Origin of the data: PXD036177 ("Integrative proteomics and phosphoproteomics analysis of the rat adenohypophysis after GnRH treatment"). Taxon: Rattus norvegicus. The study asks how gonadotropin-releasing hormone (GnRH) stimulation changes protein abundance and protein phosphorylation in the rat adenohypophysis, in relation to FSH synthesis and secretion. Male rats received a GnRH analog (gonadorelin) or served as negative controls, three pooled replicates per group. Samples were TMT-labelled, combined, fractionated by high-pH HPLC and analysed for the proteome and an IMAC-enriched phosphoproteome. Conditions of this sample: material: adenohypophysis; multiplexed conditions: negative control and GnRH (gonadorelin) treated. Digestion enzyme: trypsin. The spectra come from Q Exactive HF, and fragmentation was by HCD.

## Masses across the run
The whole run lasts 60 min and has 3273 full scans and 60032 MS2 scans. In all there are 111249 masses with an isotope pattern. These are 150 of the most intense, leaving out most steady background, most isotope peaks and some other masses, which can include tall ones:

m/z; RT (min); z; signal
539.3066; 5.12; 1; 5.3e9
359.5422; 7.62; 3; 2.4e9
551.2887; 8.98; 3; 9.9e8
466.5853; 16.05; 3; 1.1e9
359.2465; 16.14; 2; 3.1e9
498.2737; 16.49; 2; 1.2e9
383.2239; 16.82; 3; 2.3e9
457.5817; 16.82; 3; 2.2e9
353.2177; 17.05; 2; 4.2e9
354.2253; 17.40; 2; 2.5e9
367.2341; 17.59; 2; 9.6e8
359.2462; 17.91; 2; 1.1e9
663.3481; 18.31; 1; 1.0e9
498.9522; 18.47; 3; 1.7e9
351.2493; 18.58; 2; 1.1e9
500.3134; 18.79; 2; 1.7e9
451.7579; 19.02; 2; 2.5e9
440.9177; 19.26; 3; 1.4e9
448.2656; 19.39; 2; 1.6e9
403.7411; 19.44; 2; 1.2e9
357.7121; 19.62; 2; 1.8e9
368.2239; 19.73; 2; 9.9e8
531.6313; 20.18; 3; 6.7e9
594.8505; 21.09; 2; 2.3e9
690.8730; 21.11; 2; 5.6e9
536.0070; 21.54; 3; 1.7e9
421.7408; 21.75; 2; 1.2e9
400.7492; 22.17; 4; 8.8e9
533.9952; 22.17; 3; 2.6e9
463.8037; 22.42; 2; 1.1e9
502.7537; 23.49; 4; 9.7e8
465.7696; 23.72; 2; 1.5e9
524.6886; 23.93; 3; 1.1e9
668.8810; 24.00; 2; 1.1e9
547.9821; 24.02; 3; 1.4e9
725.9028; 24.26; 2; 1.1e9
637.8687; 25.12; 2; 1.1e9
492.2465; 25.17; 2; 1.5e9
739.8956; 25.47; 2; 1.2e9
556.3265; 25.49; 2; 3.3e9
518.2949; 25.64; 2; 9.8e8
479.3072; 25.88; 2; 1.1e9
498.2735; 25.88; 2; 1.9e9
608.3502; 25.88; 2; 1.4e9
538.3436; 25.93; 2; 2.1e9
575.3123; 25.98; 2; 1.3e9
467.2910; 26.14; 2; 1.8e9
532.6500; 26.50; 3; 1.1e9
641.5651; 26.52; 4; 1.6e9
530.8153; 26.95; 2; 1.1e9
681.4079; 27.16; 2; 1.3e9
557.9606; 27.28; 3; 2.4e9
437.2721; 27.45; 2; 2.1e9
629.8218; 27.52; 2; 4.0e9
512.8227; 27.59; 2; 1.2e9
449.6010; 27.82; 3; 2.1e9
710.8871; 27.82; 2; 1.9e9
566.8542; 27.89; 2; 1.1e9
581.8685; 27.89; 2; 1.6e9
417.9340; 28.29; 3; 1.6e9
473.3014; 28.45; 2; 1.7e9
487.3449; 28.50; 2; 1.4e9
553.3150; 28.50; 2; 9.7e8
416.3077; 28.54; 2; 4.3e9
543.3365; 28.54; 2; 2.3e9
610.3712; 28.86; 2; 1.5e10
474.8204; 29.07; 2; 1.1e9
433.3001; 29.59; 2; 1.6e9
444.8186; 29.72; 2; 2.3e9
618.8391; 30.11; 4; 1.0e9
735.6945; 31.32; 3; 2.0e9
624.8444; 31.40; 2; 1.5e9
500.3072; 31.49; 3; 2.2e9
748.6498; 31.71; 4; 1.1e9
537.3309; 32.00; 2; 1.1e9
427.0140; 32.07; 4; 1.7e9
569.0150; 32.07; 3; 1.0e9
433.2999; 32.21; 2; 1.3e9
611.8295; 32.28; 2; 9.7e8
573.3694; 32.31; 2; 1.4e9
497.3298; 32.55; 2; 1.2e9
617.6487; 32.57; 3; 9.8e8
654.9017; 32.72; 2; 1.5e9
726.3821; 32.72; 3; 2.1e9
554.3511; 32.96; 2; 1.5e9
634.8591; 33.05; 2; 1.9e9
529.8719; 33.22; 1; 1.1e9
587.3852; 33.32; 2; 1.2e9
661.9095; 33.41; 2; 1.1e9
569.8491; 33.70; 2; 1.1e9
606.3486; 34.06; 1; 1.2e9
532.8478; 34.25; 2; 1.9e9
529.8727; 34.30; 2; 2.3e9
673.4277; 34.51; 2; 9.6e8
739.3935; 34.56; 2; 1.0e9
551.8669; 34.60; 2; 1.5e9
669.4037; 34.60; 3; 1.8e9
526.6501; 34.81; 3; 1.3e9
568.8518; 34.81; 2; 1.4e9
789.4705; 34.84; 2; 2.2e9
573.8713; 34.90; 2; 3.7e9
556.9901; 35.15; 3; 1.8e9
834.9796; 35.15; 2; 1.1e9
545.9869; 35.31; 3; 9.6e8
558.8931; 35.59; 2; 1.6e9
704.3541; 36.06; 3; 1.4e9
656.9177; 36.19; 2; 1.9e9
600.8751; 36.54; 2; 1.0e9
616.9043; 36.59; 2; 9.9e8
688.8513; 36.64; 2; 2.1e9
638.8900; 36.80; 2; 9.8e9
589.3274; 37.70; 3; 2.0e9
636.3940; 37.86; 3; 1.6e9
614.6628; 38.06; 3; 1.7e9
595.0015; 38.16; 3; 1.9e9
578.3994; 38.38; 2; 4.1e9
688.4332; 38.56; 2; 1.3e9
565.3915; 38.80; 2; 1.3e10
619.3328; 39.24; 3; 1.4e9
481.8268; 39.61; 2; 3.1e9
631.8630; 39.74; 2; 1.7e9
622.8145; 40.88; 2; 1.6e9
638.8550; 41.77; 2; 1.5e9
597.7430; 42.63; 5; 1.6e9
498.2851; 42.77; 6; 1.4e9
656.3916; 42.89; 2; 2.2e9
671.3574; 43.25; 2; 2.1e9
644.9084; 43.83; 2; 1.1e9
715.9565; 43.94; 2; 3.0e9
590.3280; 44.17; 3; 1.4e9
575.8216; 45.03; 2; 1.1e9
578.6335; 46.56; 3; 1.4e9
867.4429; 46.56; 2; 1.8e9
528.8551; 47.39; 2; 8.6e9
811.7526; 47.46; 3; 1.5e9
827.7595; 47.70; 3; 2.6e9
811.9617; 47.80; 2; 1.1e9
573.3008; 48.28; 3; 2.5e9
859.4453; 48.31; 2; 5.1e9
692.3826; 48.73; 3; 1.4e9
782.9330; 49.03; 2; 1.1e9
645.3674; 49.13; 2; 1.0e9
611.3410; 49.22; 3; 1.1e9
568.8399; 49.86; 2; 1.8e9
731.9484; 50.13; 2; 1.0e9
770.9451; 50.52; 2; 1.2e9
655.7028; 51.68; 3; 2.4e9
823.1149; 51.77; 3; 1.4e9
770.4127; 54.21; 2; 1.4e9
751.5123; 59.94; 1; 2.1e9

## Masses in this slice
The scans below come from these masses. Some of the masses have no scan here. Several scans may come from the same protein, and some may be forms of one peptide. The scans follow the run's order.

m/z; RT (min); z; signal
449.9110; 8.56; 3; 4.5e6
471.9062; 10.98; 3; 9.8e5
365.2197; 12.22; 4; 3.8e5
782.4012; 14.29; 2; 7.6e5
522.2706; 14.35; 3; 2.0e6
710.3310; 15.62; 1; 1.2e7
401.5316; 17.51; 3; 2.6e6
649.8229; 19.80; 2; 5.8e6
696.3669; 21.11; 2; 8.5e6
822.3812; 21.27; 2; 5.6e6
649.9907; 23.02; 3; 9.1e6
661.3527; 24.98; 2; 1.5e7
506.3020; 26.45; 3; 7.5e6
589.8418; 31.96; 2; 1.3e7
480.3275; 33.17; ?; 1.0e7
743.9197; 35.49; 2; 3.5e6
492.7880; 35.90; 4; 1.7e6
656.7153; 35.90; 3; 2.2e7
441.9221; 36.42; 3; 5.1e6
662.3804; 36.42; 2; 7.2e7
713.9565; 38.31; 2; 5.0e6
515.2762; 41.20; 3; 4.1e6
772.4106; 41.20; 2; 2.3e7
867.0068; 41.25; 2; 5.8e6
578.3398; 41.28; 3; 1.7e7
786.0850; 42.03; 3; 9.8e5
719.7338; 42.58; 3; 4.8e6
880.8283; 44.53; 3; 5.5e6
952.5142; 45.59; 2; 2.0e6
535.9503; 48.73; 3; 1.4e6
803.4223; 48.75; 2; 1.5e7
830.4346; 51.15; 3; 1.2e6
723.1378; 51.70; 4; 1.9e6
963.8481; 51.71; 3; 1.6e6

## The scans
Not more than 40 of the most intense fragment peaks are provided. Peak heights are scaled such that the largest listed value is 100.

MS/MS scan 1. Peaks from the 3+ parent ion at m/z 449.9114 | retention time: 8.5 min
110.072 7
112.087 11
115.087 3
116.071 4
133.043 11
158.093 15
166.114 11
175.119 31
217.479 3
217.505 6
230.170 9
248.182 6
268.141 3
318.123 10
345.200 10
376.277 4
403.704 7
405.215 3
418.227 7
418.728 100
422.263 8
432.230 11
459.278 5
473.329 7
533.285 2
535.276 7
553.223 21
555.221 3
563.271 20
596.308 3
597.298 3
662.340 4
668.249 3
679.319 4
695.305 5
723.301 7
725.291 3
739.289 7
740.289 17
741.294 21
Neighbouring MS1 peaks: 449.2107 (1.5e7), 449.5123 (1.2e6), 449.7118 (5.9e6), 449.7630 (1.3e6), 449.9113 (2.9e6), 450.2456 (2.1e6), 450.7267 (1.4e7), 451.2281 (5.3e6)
Identified fragments:
175.119,y1
166.114,y2++
459.278,b2
158.093,y1-NH3
112.087,imm. R-NH3
230.170,tag ion
Top hit: [+229.1629]-TQISENDRR
Confidence in the match: 0.90
Alternatives: none close
From: UNC93-like protein MFSD11 (Mfsd11, A6HL02)

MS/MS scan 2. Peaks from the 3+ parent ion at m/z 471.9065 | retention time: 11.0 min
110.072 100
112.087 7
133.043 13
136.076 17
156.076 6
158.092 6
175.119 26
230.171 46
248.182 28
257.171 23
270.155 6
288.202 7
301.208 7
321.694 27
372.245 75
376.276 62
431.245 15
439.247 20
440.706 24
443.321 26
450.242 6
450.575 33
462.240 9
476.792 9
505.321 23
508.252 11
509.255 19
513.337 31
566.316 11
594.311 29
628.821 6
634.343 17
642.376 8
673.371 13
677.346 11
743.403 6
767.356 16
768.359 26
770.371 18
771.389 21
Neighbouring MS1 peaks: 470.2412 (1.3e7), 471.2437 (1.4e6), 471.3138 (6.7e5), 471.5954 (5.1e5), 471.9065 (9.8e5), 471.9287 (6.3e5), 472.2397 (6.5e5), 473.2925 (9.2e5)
Identified fragments:
376.276,y1
513.337,y2
257.171,y2++
673.371,y3
431.245,b3
594.311,b4
677.346,b5-CH4SO
566.316,a4
450.575,parent-CH4SO+++
110.072,imm. H
133.043,imm. C(cam)
136.076,imm. Y
230.171,tag ion
Top hit: [+229.1629]-GGSYM[+15.9949]C[+57.0215]HK[+229.1629]
Confidence in the match: 0.99
Alternatives: none close
From: Formylglycine-generating enzyme (Sumf1, A6IBK9)

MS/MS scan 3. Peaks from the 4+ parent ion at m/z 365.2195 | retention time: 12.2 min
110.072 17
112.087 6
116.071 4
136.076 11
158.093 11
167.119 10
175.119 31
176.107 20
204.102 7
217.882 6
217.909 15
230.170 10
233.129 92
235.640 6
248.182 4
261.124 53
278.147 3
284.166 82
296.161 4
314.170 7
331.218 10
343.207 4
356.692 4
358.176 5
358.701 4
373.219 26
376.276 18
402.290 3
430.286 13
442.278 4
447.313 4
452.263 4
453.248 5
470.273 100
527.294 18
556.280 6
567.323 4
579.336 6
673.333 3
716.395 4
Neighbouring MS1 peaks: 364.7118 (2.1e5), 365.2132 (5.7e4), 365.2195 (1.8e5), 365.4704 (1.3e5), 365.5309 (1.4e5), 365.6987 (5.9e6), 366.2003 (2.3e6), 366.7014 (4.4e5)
Identified fragments:
175.119,y1
343.207,y3
442.278,y4
579.336,y5
716.395,y6
358.701,y6++
331.218,b1
430.286,b2
158.093,y1-NH3
402.290,a2
110.072,imm. H
112.087,imm. R-NH3
230.170,tag ion
Top hit: [+229.1629]-TVIAQHHVAPR
Confidence in the match: 0.99
Alternatives: none close
From: F-box only protein 50 (Nccrp1, D3ZQ18)

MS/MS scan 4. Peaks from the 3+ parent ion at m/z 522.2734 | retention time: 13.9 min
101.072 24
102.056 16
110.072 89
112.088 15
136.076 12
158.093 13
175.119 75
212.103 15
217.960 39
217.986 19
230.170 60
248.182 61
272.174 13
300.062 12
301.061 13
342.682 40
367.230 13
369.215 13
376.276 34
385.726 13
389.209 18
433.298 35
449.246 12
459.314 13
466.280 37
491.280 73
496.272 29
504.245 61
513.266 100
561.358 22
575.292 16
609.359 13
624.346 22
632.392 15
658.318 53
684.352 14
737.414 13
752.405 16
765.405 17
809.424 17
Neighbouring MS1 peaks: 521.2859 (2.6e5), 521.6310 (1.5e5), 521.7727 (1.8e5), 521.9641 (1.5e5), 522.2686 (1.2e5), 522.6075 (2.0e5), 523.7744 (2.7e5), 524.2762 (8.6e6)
Identified fragments:
175.119,y1
272.174,y2
466.280,y4
624.346,y6
752.405,y8
809.424,y9
504.245,b3
658.318,b5
158.093,y1-NH3
449.246,y4-NH3
212.103,GPG internal
112.088,imm. R-NH3
230.170,tag ion
Top hit: [+229.1629]-GGC[+57.0215]PGPGGAGTPPPR at M+1
Confidence in the match: 0.90
Alternatives: none close
From: Phosphatidate cytidylyltransferase 1 (Cds1, O35052)

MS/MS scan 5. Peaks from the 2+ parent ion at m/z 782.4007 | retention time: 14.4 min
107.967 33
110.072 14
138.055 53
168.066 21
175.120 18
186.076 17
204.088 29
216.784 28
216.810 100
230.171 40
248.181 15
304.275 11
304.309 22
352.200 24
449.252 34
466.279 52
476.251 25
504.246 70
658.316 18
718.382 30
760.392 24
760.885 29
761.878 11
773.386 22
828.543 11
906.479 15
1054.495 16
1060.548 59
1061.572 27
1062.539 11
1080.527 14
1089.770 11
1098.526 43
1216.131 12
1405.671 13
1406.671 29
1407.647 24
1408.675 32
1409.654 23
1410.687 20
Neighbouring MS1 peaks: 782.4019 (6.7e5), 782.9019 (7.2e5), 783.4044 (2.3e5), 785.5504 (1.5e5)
Identified fragments:
175.120,y1
466.279,y4
906.479,y10
1060.548,y12
504.246,b3
658.316,b5
1098.526,b11
352.200,y3-NH3
449.252,y4-NH3
1080.527,b11-H2O
476.251,a3
773.386,parent-H2O++
230.171,tag ion
Top hit: [+229.1629]-GGC[+57.0215]PGPGGAGTPPPR
Confidence in the match: 0.75
Alternatives: none close
From: Phosphatidate cytidylyltransferase 1 (Cds1, O35052), if the peptide is right

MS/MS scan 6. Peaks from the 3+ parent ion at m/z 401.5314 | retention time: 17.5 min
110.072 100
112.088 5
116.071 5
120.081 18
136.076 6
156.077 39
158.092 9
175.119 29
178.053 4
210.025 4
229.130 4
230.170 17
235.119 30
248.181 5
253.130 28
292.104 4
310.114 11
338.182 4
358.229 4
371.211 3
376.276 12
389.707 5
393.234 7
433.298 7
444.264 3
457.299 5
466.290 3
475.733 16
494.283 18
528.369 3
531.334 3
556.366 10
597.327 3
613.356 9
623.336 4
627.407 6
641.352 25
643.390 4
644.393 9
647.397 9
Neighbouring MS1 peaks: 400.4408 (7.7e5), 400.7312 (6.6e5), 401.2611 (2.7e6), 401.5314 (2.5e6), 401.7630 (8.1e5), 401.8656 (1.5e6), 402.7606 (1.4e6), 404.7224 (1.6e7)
Identified fragments:
156.077,y1
253.130,y2
393.234,b1
494.283,b2
641.352,b3
389.707,b4++
475.733,b6++
235.119,y2-H2O
623.336,b3-H2O
466.290,a2
613.356,a3
310.114,HGD internal
110.072,imm. H
120.081,imm. F
136.076,imm. Y
230.170,tag ion
Top hit: [+229.1629]-YTFHGDPH
Confidence in the match: 0.99
Alternatives: none close
From: DnaJ heat shock protein family (Hsp40) member B1 (Dnajb1, D3ZUU5)

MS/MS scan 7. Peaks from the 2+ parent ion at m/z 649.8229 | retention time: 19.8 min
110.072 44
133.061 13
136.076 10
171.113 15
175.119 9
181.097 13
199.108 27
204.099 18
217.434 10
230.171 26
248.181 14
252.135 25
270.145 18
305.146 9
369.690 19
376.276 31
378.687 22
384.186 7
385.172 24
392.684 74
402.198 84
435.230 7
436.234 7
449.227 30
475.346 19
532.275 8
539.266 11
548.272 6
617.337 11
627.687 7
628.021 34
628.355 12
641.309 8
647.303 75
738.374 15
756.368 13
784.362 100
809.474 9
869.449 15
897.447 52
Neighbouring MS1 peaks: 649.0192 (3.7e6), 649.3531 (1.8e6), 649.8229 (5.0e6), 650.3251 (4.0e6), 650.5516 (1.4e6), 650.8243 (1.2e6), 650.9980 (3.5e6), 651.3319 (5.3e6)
Identified fragments:
133.061,y1
204.099,y2
305.146,y3
402.198,y4
384.186,y7++
532.275,b3
647.303,b4
784.362,b5
392.684,b5++
897.447,b6
449.227,b6++
548.272,b8++
385.172,y4-NH3
756.368,a5
869.449,a6
641.309,parent-NH3++
171.113,PT-CO internal
181.097,PT-H2O internal
199.108,PT internal
252.135,PTA-H2O internal
270.145,PTA internal
110.072,imm. H
230.171,tag ion
Top hit: [+229.1629]-C[+57.0215]AADHLPTAN
Confidence in the match: 0.99
Alternatives: none close
From: Formylglycine-generating enzyme (Sumf1, A6IBK9)

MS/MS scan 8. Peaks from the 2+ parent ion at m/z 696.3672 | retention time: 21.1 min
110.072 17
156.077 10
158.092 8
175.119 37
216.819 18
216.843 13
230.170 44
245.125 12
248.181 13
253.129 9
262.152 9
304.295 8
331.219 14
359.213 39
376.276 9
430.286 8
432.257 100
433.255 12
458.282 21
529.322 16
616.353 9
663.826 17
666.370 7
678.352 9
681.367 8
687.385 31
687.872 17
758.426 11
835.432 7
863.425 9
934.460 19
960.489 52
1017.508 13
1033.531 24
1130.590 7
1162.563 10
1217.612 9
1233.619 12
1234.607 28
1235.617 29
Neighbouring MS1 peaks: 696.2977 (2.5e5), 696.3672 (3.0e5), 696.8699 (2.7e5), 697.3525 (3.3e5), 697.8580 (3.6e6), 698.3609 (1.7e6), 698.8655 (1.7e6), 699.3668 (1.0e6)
Identified fragments:
175.119,y1
262.152,y2
432.257,y4
863.425,y9
934.460,y10
1033.531,y11
359.213,b1
458.282,b2
529.322,b3
616.353,b4
687.385,b5
758.426,b6
960.489,b8
1017.508,b9
1130.590,b10
1217.612,b11
158.092,y1-NH3
245.125,y2-NH3
331.219,a1
430.286,a2
230.170,tag ion
Top hit: [+229.1629]-EVASAASDGLSR
Confidence in the match: 0.90
Alternatives: none close
From: Pleckstrin homology domain containing O2 (Plekho2, D3Z9K4)

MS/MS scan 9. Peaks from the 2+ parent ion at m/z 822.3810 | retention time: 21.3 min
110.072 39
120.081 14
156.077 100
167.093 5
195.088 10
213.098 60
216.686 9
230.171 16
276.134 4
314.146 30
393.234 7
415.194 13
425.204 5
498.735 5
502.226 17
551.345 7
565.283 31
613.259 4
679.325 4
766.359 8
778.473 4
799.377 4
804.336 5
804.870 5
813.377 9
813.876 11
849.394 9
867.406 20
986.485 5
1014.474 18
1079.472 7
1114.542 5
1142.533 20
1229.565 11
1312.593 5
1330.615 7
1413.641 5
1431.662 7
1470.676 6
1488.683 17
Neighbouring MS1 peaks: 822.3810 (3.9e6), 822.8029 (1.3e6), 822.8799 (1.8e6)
Identified fragments:
156.077,y1
213.098,y2
314.146,y3
415.194,y4
502.226,y5
1079.472,y11
393.234,b1
565.283,b3
679.325,b5
766.359,b6
867.406,b7
1014.474,b8
1142.533,b9
1229.565,b10
1330.615,b11
1431.662,b12
1488.683,b13
195.088,y2-H2O
613.259,y6-NH3
849.394,b7-H2O
1312.593,b11-H2O
1413.641,b12-H2O
1470.676,b13-H2O
986.485,a8
1114.542,a9
813.377,parent-H2O++
276.134,FQ internal
110.072,imm. H
120.081,imm. F
230.171,tag ion
813.876,parent-H2O++ iso1
Top hit: [+229.1629]-YGDGGSTFQSTTGH
Confidence in the match: 0.99
Alternatives: none close
From: Heterogeneous nuclear ribonucleoprotein H (Hnrnph1, Q8VHV7)

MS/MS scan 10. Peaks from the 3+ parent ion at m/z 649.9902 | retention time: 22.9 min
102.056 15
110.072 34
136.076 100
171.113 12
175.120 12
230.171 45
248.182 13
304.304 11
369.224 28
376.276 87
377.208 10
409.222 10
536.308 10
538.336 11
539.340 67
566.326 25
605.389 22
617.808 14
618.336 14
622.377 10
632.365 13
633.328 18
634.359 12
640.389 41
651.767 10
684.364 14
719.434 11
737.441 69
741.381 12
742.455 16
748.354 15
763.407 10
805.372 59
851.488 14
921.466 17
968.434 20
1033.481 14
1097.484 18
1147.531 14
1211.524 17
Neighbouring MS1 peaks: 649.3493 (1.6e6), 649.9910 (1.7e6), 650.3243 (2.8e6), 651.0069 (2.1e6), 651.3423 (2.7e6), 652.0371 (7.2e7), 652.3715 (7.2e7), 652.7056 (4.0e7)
Identified fragments:
376.276,y1
539.340,y2
640.389,y3
737.441,y4
369.224,y4++
851.488,y5
377.208,b1
633.328,b3
748.354,b4
805.372,b5
968.434,b6
1097.484,b7
1211.524,b8
622.377,y3-H2O
719.434,y4-H2O
1033.481,b7-CH4SO
1147.531,b8-CH4SO
102.056,imm. E
136.076,imm. Y
230.171,tag ion
Top hit: [+229.1629]-M[+15.9949]QQN[+0.9840]GYENPTYK[+229.1629]
Confidence in the match: 0.99
Alternatives: none close
From: Amyloid-beta precursor protein (App, P08592)

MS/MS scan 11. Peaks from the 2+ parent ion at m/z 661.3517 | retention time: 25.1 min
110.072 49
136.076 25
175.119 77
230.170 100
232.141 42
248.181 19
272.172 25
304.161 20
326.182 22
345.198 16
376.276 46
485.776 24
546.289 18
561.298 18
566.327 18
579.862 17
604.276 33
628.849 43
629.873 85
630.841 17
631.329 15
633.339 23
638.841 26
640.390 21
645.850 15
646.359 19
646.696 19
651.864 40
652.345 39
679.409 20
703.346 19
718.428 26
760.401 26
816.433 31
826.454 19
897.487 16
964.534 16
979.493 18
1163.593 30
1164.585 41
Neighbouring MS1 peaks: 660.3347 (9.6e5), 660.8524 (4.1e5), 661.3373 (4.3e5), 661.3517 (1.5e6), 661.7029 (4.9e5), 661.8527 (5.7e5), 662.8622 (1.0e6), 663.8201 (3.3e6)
Identified fragments:
175.119,y1
718.428,y6
345.198,b1
604.276,b4
703.346,b5
816.433,b6
979.493,b7
326.182,y3-NH3
652.345,parent-H2O++
136.076,imm. Y
230.170,tag ion
Top hit: [+229.1629]-DGSDVIYPAR
Confidence in the match: 0.99
Alternatives: none close
From: DnaJ heat shock protein family (Hsp40) member B1 (Dnajb1, D3ZUU5)

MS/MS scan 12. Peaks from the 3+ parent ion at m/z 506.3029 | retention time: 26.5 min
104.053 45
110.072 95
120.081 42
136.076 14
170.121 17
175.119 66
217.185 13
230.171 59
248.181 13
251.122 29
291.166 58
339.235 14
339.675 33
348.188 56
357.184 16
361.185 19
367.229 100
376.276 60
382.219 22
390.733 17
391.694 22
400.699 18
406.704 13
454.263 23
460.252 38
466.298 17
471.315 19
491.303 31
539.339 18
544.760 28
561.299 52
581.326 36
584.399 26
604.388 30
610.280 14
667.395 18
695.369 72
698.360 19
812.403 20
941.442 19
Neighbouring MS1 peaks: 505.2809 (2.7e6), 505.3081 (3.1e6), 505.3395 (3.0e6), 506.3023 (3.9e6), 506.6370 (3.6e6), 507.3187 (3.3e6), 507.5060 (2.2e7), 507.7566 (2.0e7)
Identified fragments:
376.276,y1
539.339,y2
667.395,y3
471.315,b2
584.399,b3
110.072,imm. H
136.076,imm. Y
230.171,tag ion
Top hit: [+229.1629]-LQLHEQYK[+229.1629]
Confidence in the match: 0.99
Alternatives: none close
From: Neutral sphingomyelinase activation associated factor (Nsmaf, A0ABK0KZI8)

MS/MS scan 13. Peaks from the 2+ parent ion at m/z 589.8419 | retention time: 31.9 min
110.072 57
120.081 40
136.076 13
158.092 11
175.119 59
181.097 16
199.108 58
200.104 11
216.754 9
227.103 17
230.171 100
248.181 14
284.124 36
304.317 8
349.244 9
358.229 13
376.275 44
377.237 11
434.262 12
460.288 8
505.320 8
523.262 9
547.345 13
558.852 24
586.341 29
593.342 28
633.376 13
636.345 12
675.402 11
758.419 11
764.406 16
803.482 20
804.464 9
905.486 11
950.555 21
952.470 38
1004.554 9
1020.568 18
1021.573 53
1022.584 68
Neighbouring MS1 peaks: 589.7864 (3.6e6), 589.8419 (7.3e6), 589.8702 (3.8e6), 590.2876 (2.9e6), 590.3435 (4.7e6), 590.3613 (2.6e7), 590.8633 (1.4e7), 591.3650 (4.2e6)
Identified fragments:
175.119,y1
593.342,y5
358.229,b1
586.341,b3
758.419,b5
905.486,b6
1004.554,b7
158.092,y1-NH3
120.081,imm. F
230.171,tag ion
Top hit: [+229.1629]-QIDATFVR
Confidence in the match: 0.98
Alternatives: none close
From: Protein phosphatase 1 regulatory subunit 7 (Ppp1r7, Q5HZV9)

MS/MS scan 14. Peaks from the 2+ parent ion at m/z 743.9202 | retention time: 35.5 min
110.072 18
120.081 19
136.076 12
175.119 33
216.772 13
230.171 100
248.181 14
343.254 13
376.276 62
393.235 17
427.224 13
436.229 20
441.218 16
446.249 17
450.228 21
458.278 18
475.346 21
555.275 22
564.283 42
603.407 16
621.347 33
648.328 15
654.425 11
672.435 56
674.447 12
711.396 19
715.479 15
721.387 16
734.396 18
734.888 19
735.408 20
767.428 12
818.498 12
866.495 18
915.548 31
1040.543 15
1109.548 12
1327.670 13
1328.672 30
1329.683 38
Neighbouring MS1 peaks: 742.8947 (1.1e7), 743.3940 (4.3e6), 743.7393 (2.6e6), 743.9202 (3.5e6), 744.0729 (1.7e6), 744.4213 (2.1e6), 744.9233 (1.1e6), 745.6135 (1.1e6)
Identified fragments:
376.276,y1
767.428,y4
866.495,y5
393.235,b1
621.347,b3
735.408,parent-NH3++
136.076,imm. Y
230.171,tag ion
Top hit: [+229.1629]-YLDVYNNK[+229.1629]
Confidence in the match: 0.98
Alternatives: none close
From: Protein phosphatase 3 catalytic subunit alpha (Ppp3ca, P63329) (or a close relative)

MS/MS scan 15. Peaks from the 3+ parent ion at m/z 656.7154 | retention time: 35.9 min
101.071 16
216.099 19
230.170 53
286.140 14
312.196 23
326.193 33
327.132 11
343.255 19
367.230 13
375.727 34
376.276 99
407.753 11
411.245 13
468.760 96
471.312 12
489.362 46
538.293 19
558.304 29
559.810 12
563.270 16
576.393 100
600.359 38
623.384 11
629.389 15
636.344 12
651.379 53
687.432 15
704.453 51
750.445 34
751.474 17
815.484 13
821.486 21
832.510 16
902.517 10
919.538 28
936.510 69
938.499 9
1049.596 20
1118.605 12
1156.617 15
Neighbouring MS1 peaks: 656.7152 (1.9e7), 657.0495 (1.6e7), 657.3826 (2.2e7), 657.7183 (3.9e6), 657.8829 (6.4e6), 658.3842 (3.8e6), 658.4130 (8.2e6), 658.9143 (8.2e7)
Identified fragments:
376.276,y1
489.362,y2
576.393,y3
704.453,y4
832.510,y5
919.538,y6
367.230,b1
538.293,b4
651.379,b5
326.193,b5++
750.445,b6
375.727,b6++
821.486,b7
411.245,b7++
936.510,b8
468.760,b8++
1049.596,b9
815.484,y5-NH3
407.753,y5-H2O++
902.517,y6-NH3
559.810,b10-H2O++
623.384,a5
216.099,SQ internal
286.140,VAD internal
101.071,imm. Q
230.170,tag ion
Top hit: [+229.1629]-HGGGIVADLSQQSLK[+229.1629]
Confidence in the match: 0.99
Alternatives: none close
From: Protein phosphatase 1 regulatory subunit 7 (Ppp1r7, Q5HZV9)

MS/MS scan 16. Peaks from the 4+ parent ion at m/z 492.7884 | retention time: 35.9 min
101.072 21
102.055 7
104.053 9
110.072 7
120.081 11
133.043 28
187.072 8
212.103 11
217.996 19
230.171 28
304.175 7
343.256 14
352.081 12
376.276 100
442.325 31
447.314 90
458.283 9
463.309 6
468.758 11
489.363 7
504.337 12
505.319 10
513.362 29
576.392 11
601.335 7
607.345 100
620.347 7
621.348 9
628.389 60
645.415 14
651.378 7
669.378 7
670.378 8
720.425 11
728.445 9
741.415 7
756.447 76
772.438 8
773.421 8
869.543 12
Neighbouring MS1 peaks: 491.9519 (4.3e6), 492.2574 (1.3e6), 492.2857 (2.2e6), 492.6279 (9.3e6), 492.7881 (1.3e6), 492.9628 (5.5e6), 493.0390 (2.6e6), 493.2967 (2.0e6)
Same neutral mass as scan 15, at another charge and at about the same time. Recurring here: that scan's b5, b8++, y1, y2 and y3.
Identified fragments:
376.276,y1
489.363,y2
576.392,y3
651.378,b5
468.758,b8++
601.335,y9-NH3++
101.072,imm. Q
110.072,imm. H
230.171,tag ion
Top hit: [+229.1629]-HGGGIVADLSQQSLK[+229.1629]
Confidence in the match: 0.90
Alternatives: none close
From: Protein phosphatase 1 regulatory subunit 7 (Ppp1r7, Q5HZV9)

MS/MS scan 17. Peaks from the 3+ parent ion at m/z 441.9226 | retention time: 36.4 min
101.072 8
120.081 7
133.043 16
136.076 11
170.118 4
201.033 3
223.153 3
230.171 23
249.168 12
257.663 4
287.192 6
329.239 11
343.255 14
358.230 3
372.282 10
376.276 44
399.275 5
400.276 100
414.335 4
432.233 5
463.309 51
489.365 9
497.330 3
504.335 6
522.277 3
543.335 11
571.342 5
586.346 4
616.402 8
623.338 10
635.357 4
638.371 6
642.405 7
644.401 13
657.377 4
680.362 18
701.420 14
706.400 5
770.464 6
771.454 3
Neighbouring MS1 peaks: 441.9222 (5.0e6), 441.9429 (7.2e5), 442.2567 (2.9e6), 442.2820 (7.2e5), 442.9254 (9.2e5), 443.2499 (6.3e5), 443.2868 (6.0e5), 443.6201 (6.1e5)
Identified fragments:
376.276,y1
463.309,y2
623.338,y3
680.362,y4
287.192,b1
400.276,b2
497.330,b3
644.401,b4
701.420,b5
223.153,y2-H2O++
372.282,a2
616.402,a4
120.081,imm. F
133.043,imm. C(cam)
230.171,tag ion
Top hit: [+229.1629]-GLPFGC[+57.0215]SK[+229.1629]
Confidence in the match: 0.99
Alternatives: none close
From: a variant or close relative of Heterogeneous nuclear ribonucleoprotein H (Hnrnph1, Q8VHV7)

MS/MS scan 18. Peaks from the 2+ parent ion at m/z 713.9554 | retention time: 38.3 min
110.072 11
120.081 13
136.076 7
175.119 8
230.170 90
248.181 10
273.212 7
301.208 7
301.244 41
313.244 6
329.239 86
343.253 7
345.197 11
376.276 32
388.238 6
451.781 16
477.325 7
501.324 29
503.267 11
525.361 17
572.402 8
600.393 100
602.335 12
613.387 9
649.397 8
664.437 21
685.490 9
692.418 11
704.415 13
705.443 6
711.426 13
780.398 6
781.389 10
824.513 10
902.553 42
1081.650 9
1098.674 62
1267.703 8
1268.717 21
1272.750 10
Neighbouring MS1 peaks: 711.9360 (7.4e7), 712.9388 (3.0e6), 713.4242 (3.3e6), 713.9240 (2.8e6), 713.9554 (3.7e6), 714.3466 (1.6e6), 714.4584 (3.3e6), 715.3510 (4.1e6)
Identified fragments:
376.276,y1
477.325,y2
692.418,y4
902.553,y6
451.781,y6++
1098.674,y8
329.239,b1
525.361,b3
1081.650,y8-NH3
301.244,a1
705.443,parent-NH3++
230.170,tag ion
Top hit: [+229.1629]-VPVPLNTTK[+229.1629]
Confidence in the match: 0.98
Alternatives: none close
From: Zinc fingers and homeoboxes protein 2 (Zhx2, Q80VX4)

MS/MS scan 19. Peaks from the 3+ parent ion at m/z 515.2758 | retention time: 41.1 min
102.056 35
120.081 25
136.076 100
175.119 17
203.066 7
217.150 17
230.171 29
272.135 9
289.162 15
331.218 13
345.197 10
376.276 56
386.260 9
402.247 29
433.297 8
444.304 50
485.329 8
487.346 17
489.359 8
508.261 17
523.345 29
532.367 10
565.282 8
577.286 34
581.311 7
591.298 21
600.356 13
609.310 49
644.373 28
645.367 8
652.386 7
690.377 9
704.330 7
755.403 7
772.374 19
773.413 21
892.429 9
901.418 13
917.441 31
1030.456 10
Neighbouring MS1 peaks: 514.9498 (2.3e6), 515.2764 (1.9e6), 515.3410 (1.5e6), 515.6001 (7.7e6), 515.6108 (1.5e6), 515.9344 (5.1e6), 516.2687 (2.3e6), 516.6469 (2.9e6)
Identified fragments:
376.276,y1
523.345,y2
652.386,y3
892.429,b6
102.056,imm. E
120.081,imm. F
230.171,tag ion
Top hit: [+229.1629]-ALSEM[+15.9949]DEFK[+229.1629]
Confidence in the match: 0.90
Alternatives: none close
From: Dynein axonemal heavy chain 17 (Dnah17, D4A599)
Probably mixed in: [+229.1629]-DYTYEELLNR, 3+, precursor 515.60. Ions: y1 175.119, y2 289.162, y3 402.247, b2 508.261, b3 609.310, y5 644.373, b4 772.374, y6 773.413, b5 901.418, b6 1030.456

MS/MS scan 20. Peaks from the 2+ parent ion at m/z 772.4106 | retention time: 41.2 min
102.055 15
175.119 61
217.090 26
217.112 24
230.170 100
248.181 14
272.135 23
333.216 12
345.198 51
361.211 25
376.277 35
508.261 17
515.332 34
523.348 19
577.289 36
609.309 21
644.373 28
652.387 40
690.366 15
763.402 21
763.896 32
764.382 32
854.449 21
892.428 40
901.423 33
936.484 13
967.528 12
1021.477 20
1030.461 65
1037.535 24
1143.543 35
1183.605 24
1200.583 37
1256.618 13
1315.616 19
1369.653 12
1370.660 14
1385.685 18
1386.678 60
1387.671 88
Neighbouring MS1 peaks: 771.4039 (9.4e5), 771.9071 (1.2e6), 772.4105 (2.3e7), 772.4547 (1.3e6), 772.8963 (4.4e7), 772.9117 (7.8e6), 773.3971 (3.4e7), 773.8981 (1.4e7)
The same neutral mass as scan 19, at another charge and at about the same time. The peaks in common include scan 19's b6, y1, y2 and y3.
Identified fragments:
376.277,y1
523.348,y2
652.387,y3
892.428,b6
1021.477,b7
763.402,parent-H2O++
763.896,parent-NH3++
102.055,imm. E
230.170,tag ion
Top hit: [+229.1629]-ALSEM[+15.9949]DEFK[+229.1629]
Confidence in the match: 0.90
Alternatives: none close
From: Dynein axonemal heavy chain 17 (Dnah17, D4A599)
Probably mixed in: [+229.1629]-DYTYEELLNR, 2+, precursor 772.90. Ions: y1 175.119, b2 508.261, y4 515.332, b3 609.309, y5 644.373, b5 901.423, y7 936.484, b6 1030.461, y8 1037.535, b7 1143.543

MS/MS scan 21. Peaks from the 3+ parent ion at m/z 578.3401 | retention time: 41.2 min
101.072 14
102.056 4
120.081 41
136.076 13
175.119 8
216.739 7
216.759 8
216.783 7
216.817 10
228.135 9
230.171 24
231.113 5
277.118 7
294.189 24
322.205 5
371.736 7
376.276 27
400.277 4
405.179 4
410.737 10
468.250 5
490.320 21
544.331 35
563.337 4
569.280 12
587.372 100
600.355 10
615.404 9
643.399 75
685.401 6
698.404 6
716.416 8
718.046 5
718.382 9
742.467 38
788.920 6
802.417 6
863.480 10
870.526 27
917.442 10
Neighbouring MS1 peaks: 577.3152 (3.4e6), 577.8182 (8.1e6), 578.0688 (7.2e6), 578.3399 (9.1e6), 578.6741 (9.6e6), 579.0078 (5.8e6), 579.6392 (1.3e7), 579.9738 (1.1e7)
Identified fragments:
376.276,y1
490.320,y2
587.372,y3
294.189,y3++
716.416,y4
863.480,y5
544.331,b3
643.399,b4
742.467,b5
870.526,b6
698.404,y4-H2O
615.404,a4
228.135,VQ internal
277.118,FE internal
405.179,QFE internal
101.072,imm. Q
102.056,imm. E
120.081,imm. F
230.171,tag ion
Top hit: [+229.1629]-TVNVVQFEPNK[+229.1629]
Confidence in the match: 0.99
Alternatives: none close
From: Glycine--tRNA ligase (Gars1, Q5I0G4)

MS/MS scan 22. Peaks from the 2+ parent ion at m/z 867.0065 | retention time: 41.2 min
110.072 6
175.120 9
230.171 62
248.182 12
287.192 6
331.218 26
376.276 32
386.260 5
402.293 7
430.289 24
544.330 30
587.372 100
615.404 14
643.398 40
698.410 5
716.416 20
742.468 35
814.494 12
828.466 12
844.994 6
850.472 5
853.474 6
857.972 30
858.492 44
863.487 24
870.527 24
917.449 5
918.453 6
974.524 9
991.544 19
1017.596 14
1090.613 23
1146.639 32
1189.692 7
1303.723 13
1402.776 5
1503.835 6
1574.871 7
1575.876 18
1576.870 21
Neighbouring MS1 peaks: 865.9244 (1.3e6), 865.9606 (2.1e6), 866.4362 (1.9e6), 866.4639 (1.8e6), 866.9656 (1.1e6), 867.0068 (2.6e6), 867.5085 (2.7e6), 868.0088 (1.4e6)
Same neutral mass as scan 21, at another charge and at about the same time. The peaks in common include scan 21's b3, b4, b5, b6, y1, y3, y4 and y5.
Identified fragments:
376.276,y1
587.372,y3
716.416,y4
863.487,y5
991.544,y6
1090.613,y7
1189.692,y8
1303.723,y9
331.218,b1
430.289,b2
544.330,b3
643.398,b4
742.468,b5
870.527,b6
1017.596,b7
1146.639,b8
698.410,y4-H2O
974.524,y6-NH3
402.293,a2
615.404,a4
858.492,parent-NH3++
230.171,tag ion
Top hit: [+229.1629]-TVNVVQFEPNK[+229.1629]
Confidence in the match: 0.99
Alternatives: none close
From: Glycine--tRNA ligase (Gars1, Q5I0G4)

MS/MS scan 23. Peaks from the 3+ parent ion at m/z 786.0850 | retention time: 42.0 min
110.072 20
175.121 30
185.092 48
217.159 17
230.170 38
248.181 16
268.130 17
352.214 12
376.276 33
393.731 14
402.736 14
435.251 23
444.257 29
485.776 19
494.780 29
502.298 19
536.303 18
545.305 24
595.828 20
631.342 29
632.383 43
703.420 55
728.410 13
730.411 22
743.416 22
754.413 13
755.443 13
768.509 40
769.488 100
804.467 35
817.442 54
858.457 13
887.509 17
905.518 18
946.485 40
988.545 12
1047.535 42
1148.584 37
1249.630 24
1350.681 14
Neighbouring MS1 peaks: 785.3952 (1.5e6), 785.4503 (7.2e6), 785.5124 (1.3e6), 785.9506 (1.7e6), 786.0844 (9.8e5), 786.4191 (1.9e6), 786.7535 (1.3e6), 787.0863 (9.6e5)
Identified fragments:
175.121,y1
502.298,y4
631.342,y5
730.411,y6
817.442,y7
946.485,y8
1047.535,y9
1148.584,y10
1249.630,y11
1350.681,y12
632.383,b4
703.420,b5
804.467,b6
905.518,b7
887.509,b7-H2O
988.545,b8-H2O
230.170,tag ion
Top hit: [+229.1629]-TTSIATTTTTTTESVEEVVR
Confidence in the match: 0.99
Alternatives: none close
From: Amyloid-beta precursor protein (App, P08592)

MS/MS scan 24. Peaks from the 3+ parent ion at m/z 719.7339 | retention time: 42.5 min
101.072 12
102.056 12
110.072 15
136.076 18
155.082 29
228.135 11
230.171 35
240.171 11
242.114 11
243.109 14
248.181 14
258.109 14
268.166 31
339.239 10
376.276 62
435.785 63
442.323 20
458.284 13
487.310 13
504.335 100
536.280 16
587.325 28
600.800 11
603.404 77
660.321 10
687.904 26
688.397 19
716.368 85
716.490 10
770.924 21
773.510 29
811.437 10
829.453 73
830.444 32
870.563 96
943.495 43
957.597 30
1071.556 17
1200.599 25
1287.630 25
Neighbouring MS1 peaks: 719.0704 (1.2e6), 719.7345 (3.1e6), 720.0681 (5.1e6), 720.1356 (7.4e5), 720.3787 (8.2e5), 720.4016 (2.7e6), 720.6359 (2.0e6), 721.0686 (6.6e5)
Identified fragments:
376.276,y1
504.335,y2
603.404,y3
716.490,y4
773.510,y5
870.563,y6
435.785,y6++
957.597,y7
458.284,b2
587.325,b3
716.368,b4
829.453,b5
943.495,b6
1071.556,b7
1200.599,b8
1287.630,b9
487.310,y2-NH3
811.437,b5-H2O
155.082,PG internal
228.135,LN internal
242.114,SPG internal
243.109,NQ internal
258.109,QE internal
268.166,PGL internal
101.072,imm. Q
102.056,imm. E
230.171,tag ion
Top hit: [+229.1629]-DLEELNQESPGLVQK[+229.1629]
Confidence in the match: 0.99
Alternatives: none close
From: Pleckstrin homology domain containing O2 (Plekho2, D3Z9K4)

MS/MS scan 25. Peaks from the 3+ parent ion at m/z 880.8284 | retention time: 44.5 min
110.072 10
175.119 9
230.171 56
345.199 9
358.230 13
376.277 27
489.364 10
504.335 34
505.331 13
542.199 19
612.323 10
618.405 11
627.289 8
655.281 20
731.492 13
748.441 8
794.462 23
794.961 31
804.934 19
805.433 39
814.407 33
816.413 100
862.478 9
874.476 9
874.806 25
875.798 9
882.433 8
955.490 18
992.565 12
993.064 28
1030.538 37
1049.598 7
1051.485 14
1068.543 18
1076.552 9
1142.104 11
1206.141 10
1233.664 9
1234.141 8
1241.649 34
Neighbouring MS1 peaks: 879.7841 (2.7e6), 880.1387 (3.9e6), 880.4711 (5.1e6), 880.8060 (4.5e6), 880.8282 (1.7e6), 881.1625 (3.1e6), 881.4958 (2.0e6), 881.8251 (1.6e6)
Identified fragments:
376.277,y1
489.364,y2
618.405,y3
731.492,y4
748.441,y8++
1142.104,y15++
358.230,b1
955.490,b12++
1076.552,b14++
992.565,y6-NH3
874.806,parent-H2O+++
230.171,tag ion
Top hit: [+229.1629]-QVSELTEEEK[+229.1629]YDLELK[+229.1629]
Confidence in the match: 0.90
Alternatives: none close
From: Small ribosomal subunit protein uS7m (Mrps7, Q5I0K8)

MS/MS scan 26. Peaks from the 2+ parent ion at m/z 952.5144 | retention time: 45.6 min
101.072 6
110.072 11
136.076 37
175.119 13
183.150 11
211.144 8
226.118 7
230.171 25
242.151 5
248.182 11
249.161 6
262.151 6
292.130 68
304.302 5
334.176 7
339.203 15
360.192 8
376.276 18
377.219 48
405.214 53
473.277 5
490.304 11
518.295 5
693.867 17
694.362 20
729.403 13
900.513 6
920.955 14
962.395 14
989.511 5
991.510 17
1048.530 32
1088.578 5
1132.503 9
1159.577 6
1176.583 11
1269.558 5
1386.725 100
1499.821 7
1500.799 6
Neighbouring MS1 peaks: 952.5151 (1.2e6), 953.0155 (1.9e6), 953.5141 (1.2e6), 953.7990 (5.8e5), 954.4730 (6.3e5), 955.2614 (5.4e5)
Identified fragments: nothing assigned
Top hit: none found

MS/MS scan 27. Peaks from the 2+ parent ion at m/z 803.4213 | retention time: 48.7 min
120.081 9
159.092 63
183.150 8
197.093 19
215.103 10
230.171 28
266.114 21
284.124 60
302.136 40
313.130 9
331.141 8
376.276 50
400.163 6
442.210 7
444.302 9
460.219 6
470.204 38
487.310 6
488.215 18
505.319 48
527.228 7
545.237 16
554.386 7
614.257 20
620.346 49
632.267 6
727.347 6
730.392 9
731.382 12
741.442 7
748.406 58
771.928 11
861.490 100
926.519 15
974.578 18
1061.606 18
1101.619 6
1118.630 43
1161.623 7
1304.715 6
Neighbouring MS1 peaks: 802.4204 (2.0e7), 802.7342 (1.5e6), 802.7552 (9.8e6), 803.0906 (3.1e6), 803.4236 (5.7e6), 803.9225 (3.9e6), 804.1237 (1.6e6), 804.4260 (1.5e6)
Identified fragments:
376.276,y1
505.319,y2
620.346,y3
748.406,y4
861.490,y5
974.578,y6
1061.606,y7
1118.630,y8
1304.715,y9
215.103,b2
302.136,b3
488.215,b4
545.237,b5
632.267,b6
487.310,y2-H2O
730.392,y4-H2O
731.382,y4-NH3
197.093,b2-H2O
284.124,b3-H2O
470.204,b4-H2O
527.228,b5-H2O
614.257,b6-H2O
727.347,b7-H2O
460.219,a4
313.130,SWG-H2O internal
331.141,SWG internal
159.092,imm. W
230.171,tag ion
Top hit: [+42.0106]-ATSWGSILQDEK[+229.1629]
Confidence in the match: 0.99
Alternatives: none close
From: Glutathione synthetase (Gss, P46413)

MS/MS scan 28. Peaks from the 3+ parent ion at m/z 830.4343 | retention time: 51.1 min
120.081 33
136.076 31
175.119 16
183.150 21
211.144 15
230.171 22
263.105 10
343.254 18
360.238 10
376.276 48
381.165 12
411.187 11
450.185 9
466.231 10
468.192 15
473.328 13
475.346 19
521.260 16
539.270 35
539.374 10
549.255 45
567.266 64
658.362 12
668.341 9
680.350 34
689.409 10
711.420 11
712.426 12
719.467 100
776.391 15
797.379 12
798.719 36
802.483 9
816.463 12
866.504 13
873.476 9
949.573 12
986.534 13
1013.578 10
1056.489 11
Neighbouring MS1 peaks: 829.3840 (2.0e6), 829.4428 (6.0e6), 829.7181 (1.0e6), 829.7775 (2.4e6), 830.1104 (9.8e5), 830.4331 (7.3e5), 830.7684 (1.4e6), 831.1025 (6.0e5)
Identified fragments:
376.276,y1
475.346,y2
719.467,y4
360.238,y4++
866.504,y5
1013.578,y6
381.165,b1
567.266,b3
680.350,b4
949.573,y6-CH4SO
450.185,b2-H2O
549.255,b3-H2O
539.270,a3
183.150,LP-CO internal
211.144,LP internal
668.341,PLSQNQ internal
120.081,imm. F
230.171,tag ion
Top hit: [+229.1629]-C[+47.9847]SVLPLSQNQEFM[+15.9949]PFVK[+229.1629]
Confidence in the match: 0.90
Alternatives: none close
From: Glycine--tRNA ligase (Gars1, Q5I0G4)

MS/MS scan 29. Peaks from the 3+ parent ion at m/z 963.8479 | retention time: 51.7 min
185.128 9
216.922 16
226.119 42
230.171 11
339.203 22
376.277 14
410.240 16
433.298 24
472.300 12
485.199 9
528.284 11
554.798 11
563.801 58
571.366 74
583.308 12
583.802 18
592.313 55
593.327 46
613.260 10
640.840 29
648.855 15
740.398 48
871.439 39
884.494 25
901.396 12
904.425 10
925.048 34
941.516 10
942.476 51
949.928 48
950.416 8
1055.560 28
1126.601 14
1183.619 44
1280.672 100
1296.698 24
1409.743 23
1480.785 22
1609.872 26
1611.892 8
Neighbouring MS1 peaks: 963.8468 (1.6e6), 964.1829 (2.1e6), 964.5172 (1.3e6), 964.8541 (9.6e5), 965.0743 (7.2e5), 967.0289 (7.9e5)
Identified fragments:
376.277,y1
433.298,y2
593.327,y3
740.398,y4
871.439,y5
942.476,y6
528.284,y7++
592.313,y8++
1280.672,y9
640.840,y9++
472.300,b2
571.366,b3
884.494,b6
941.516,b7
1055.560,b8
1126.601,b9
1183.619,b10
1296.698,b11
1609.872,b14
583.802,y8-NH3++
185.128,LA internal
226.119,PQ internal
339.203,PQI internal
410.240,PQIA internal
485.199,PTDGN internal
230.171,tag ion
Top hit: [+229.1629]-LEVPTDGNAGLLAEPQIAMFC[+57.0215]GK[+229.1629]
Confidence in the match: 0.99
Alternatives: none close
From: Amyloid-beta precursor protein (App, P08592)

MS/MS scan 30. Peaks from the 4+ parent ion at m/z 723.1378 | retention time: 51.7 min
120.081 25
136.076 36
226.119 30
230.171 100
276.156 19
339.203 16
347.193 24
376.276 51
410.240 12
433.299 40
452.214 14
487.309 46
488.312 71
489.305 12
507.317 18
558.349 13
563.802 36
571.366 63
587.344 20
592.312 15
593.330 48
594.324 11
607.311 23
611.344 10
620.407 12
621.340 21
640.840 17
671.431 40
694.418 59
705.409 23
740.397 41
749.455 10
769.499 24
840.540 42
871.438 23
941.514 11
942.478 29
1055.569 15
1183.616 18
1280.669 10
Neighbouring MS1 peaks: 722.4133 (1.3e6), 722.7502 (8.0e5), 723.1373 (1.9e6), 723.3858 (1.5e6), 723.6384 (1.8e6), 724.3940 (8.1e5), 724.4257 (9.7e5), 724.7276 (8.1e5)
Same neutral mass as scan 29, in a different charge state and at about the same time. Recurring here: that scan's y2, y3, y4, y5, y6, y8++, y9 and y9++.
Identified fragments:
376.276,y1
433.299,y2
593.330,y3
740.397,y4
871.438,y5
942.478,y6
592.312,y8++
1280.669,y9
640.840,y9++
571.366,b3
941.514,b7
1055.569,b8
1183.616,b10
339.203,PQI internal
410.240,PQIA internal
120.081,imm. F
230.171,tag ion
Top hit: [+229.1629]-LEVPTDGNAGLLAEPQIAMFC[+57.0215]GK[+229.1629]
Confidence in the match: 0.99
Alternatives: none close
From: Amyloid-beta precursor protein (App, P08592)

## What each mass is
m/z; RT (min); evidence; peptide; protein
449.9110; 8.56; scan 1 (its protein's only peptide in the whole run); [+229.1629]-TQISENDRR; Mfsd11 (rests on one peptide)
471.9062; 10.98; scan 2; [+229.1629]-GGSYM[+15.9949]C[+57.0215]HK[+229.1629]; Sumf1
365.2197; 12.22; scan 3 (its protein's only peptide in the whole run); [+229.1629]-TVIAQHHVAPR; Nccrp1 (rests on one peptide)
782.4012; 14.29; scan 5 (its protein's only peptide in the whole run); [+229.1629]-GGC[+57.0215]PGPGGAGTPPPR (uncertain); Cds1, if the peptide is right (rests on one peptide)
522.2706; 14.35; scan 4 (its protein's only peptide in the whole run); [+229.1629]-GGC[+57.0215]PGPGGAGTPPPR at M+1; Cds1 (rests on one peptide)
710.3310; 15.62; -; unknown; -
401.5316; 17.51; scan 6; [+229.1629]-YTFHGDPH; Dnajb1
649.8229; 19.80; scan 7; [+229.1629]-C[+57.0215]AADHLPTAN; Sumf1
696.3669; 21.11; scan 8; [+229.1629]-EVASAASDGLSR; Plekho2
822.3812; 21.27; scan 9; [+229.1629]-YGDGGSTFQSTTGH; Hnrnph1
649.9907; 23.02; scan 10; [+229.1629]-M[+15.9949]QQN[+0.9840]GYENPTYK[+229.1629]; App
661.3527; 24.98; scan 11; [+229.1629]-DGSDVIYPAR; Dnajb1
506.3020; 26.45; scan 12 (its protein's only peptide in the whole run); [+229.1629]-LQLHEQYK[+229.1629]; Nsmaf (rests on one peptide)
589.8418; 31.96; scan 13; [+229.1629]-QIDATFVR; Ppp1r7
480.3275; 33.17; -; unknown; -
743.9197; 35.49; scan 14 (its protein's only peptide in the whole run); [+229.1629]-YLDVYNNK[+229.1629]; Ppp3ca (or a close relative) (rests on one peptide)
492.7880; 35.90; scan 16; [+229.1629]-HGGGIVADLSQQSLK[+229.1629]; Ppp1r7
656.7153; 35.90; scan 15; [+229.1629]-HGGGIVADLSQQSLK[+229.1629]; Ppp1r7
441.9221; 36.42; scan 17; [+229.1629]-GLPFGC[+57.0215]SK[+229.1629]; a variant or close relative of Hnrnph1
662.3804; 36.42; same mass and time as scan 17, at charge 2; [+229.1629]-GLPFGC[+57.0215]SK[+229.1629]; a variant or close relative of Hnrnph1
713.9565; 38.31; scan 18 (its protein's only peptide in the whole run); [+229.1629]-VPVPLNTTK[+229.1629]; Zhx2 (rests on one peptide)
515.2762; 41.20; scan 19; [+229.1629]-ALSEM[+15.9949]DEFK[+229.1629]; Dnah17
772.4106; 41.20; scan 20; [+229.1629]-ALSEM[+15.9949]DEFK[+229.1629]; Dnah17
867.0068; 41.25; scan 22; [+229.1629]-TVNVVQFEPNK[+229.1629]; Gars1
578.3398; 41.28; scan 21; [+229.1629]-TVNVVQFEPNK[+229.1629]; Gars1
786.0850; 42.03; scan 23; [+229.1629]-TTSIATTTTTTTESVEEVVR; App
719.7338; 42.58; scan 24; [+229.1629]-DLEELNQESPGLVQK[+229.1629]; Plekho2
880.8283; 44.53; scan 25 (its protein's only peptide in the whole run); [+229.1629]-QVSELTEEEK[+229.1629]YDLELK[+229.1629]; Mrps7 (rests on one peptide)
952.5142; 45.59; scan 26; unknown; -
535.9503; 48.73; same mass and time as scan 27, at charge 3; [+42.0106]-ATSWGSILQDEK[+229.1629]; Gss
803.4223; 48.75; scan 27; [+42.0106]-ATSWGSILQDEK[+229.1629]; Gss
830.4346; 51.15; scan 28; [+229.1629]-C[+47.9847]SVLPLSQNQEFM[+15.9949]PFVK[+229.1629]; Gars1
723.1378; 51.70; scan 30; [+229.1629]-LEVPTDGNAGLLAEPQIAMFC[+57.0215]GK[+229.1629]; App
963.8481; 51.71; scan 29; [+229.1629]-LEVPTDGNAGLLAEPQIAMFC[+57.0215]GK[+229.1629]; App

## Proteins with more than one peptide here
- Scans 2 and 7: 2 peptides of Formylglycine-generating enzyme (Sumf1, A6IBK9). These scans cover residues 329-336 and 363-372 of its 372 residues.
- Scans 6 and 11: 2 peptides of DnaJ heat shock protein family (Hsp40) member B1 (Dnajb1, D3ZUU5). These scans cover residues 208-215 and 366-375 of its 456 residues.
- Scans 8 and 24: 2 peptides of Pleckstrin homology domain containing O2 (Plekho2, D3Z9K4). These scans cover residues 161-172 and 467-481 of its 494 residues.
- Scans 9 and 17: 2 peptides of Heterogeneous nuclear ribonucleoprotein H (Hnrnph1, Q8VHV7) or of its close relatives.
- Scans 10, 23, 29 and 30: 3 peptides of Amyloid-beta precursor protein (App, P08592). These scans cover residues 18-40, 269-288 and 752-763 of its 770 residues.
- Scans 13, 15 and 16: 2 peptides of Protein phosphatase 1 regulatory subunit 7 (Ppp1r7, Q5HZV9). These scans cover residues 35-49 and 352-359 of its 360 residues.
- Scans 21, 22 and 28: 2 peptides of Glycine--tRNA ligase (Gars1, Q5I0G4). These scans cover residues 480-490 and 605-621 of its 728 residues.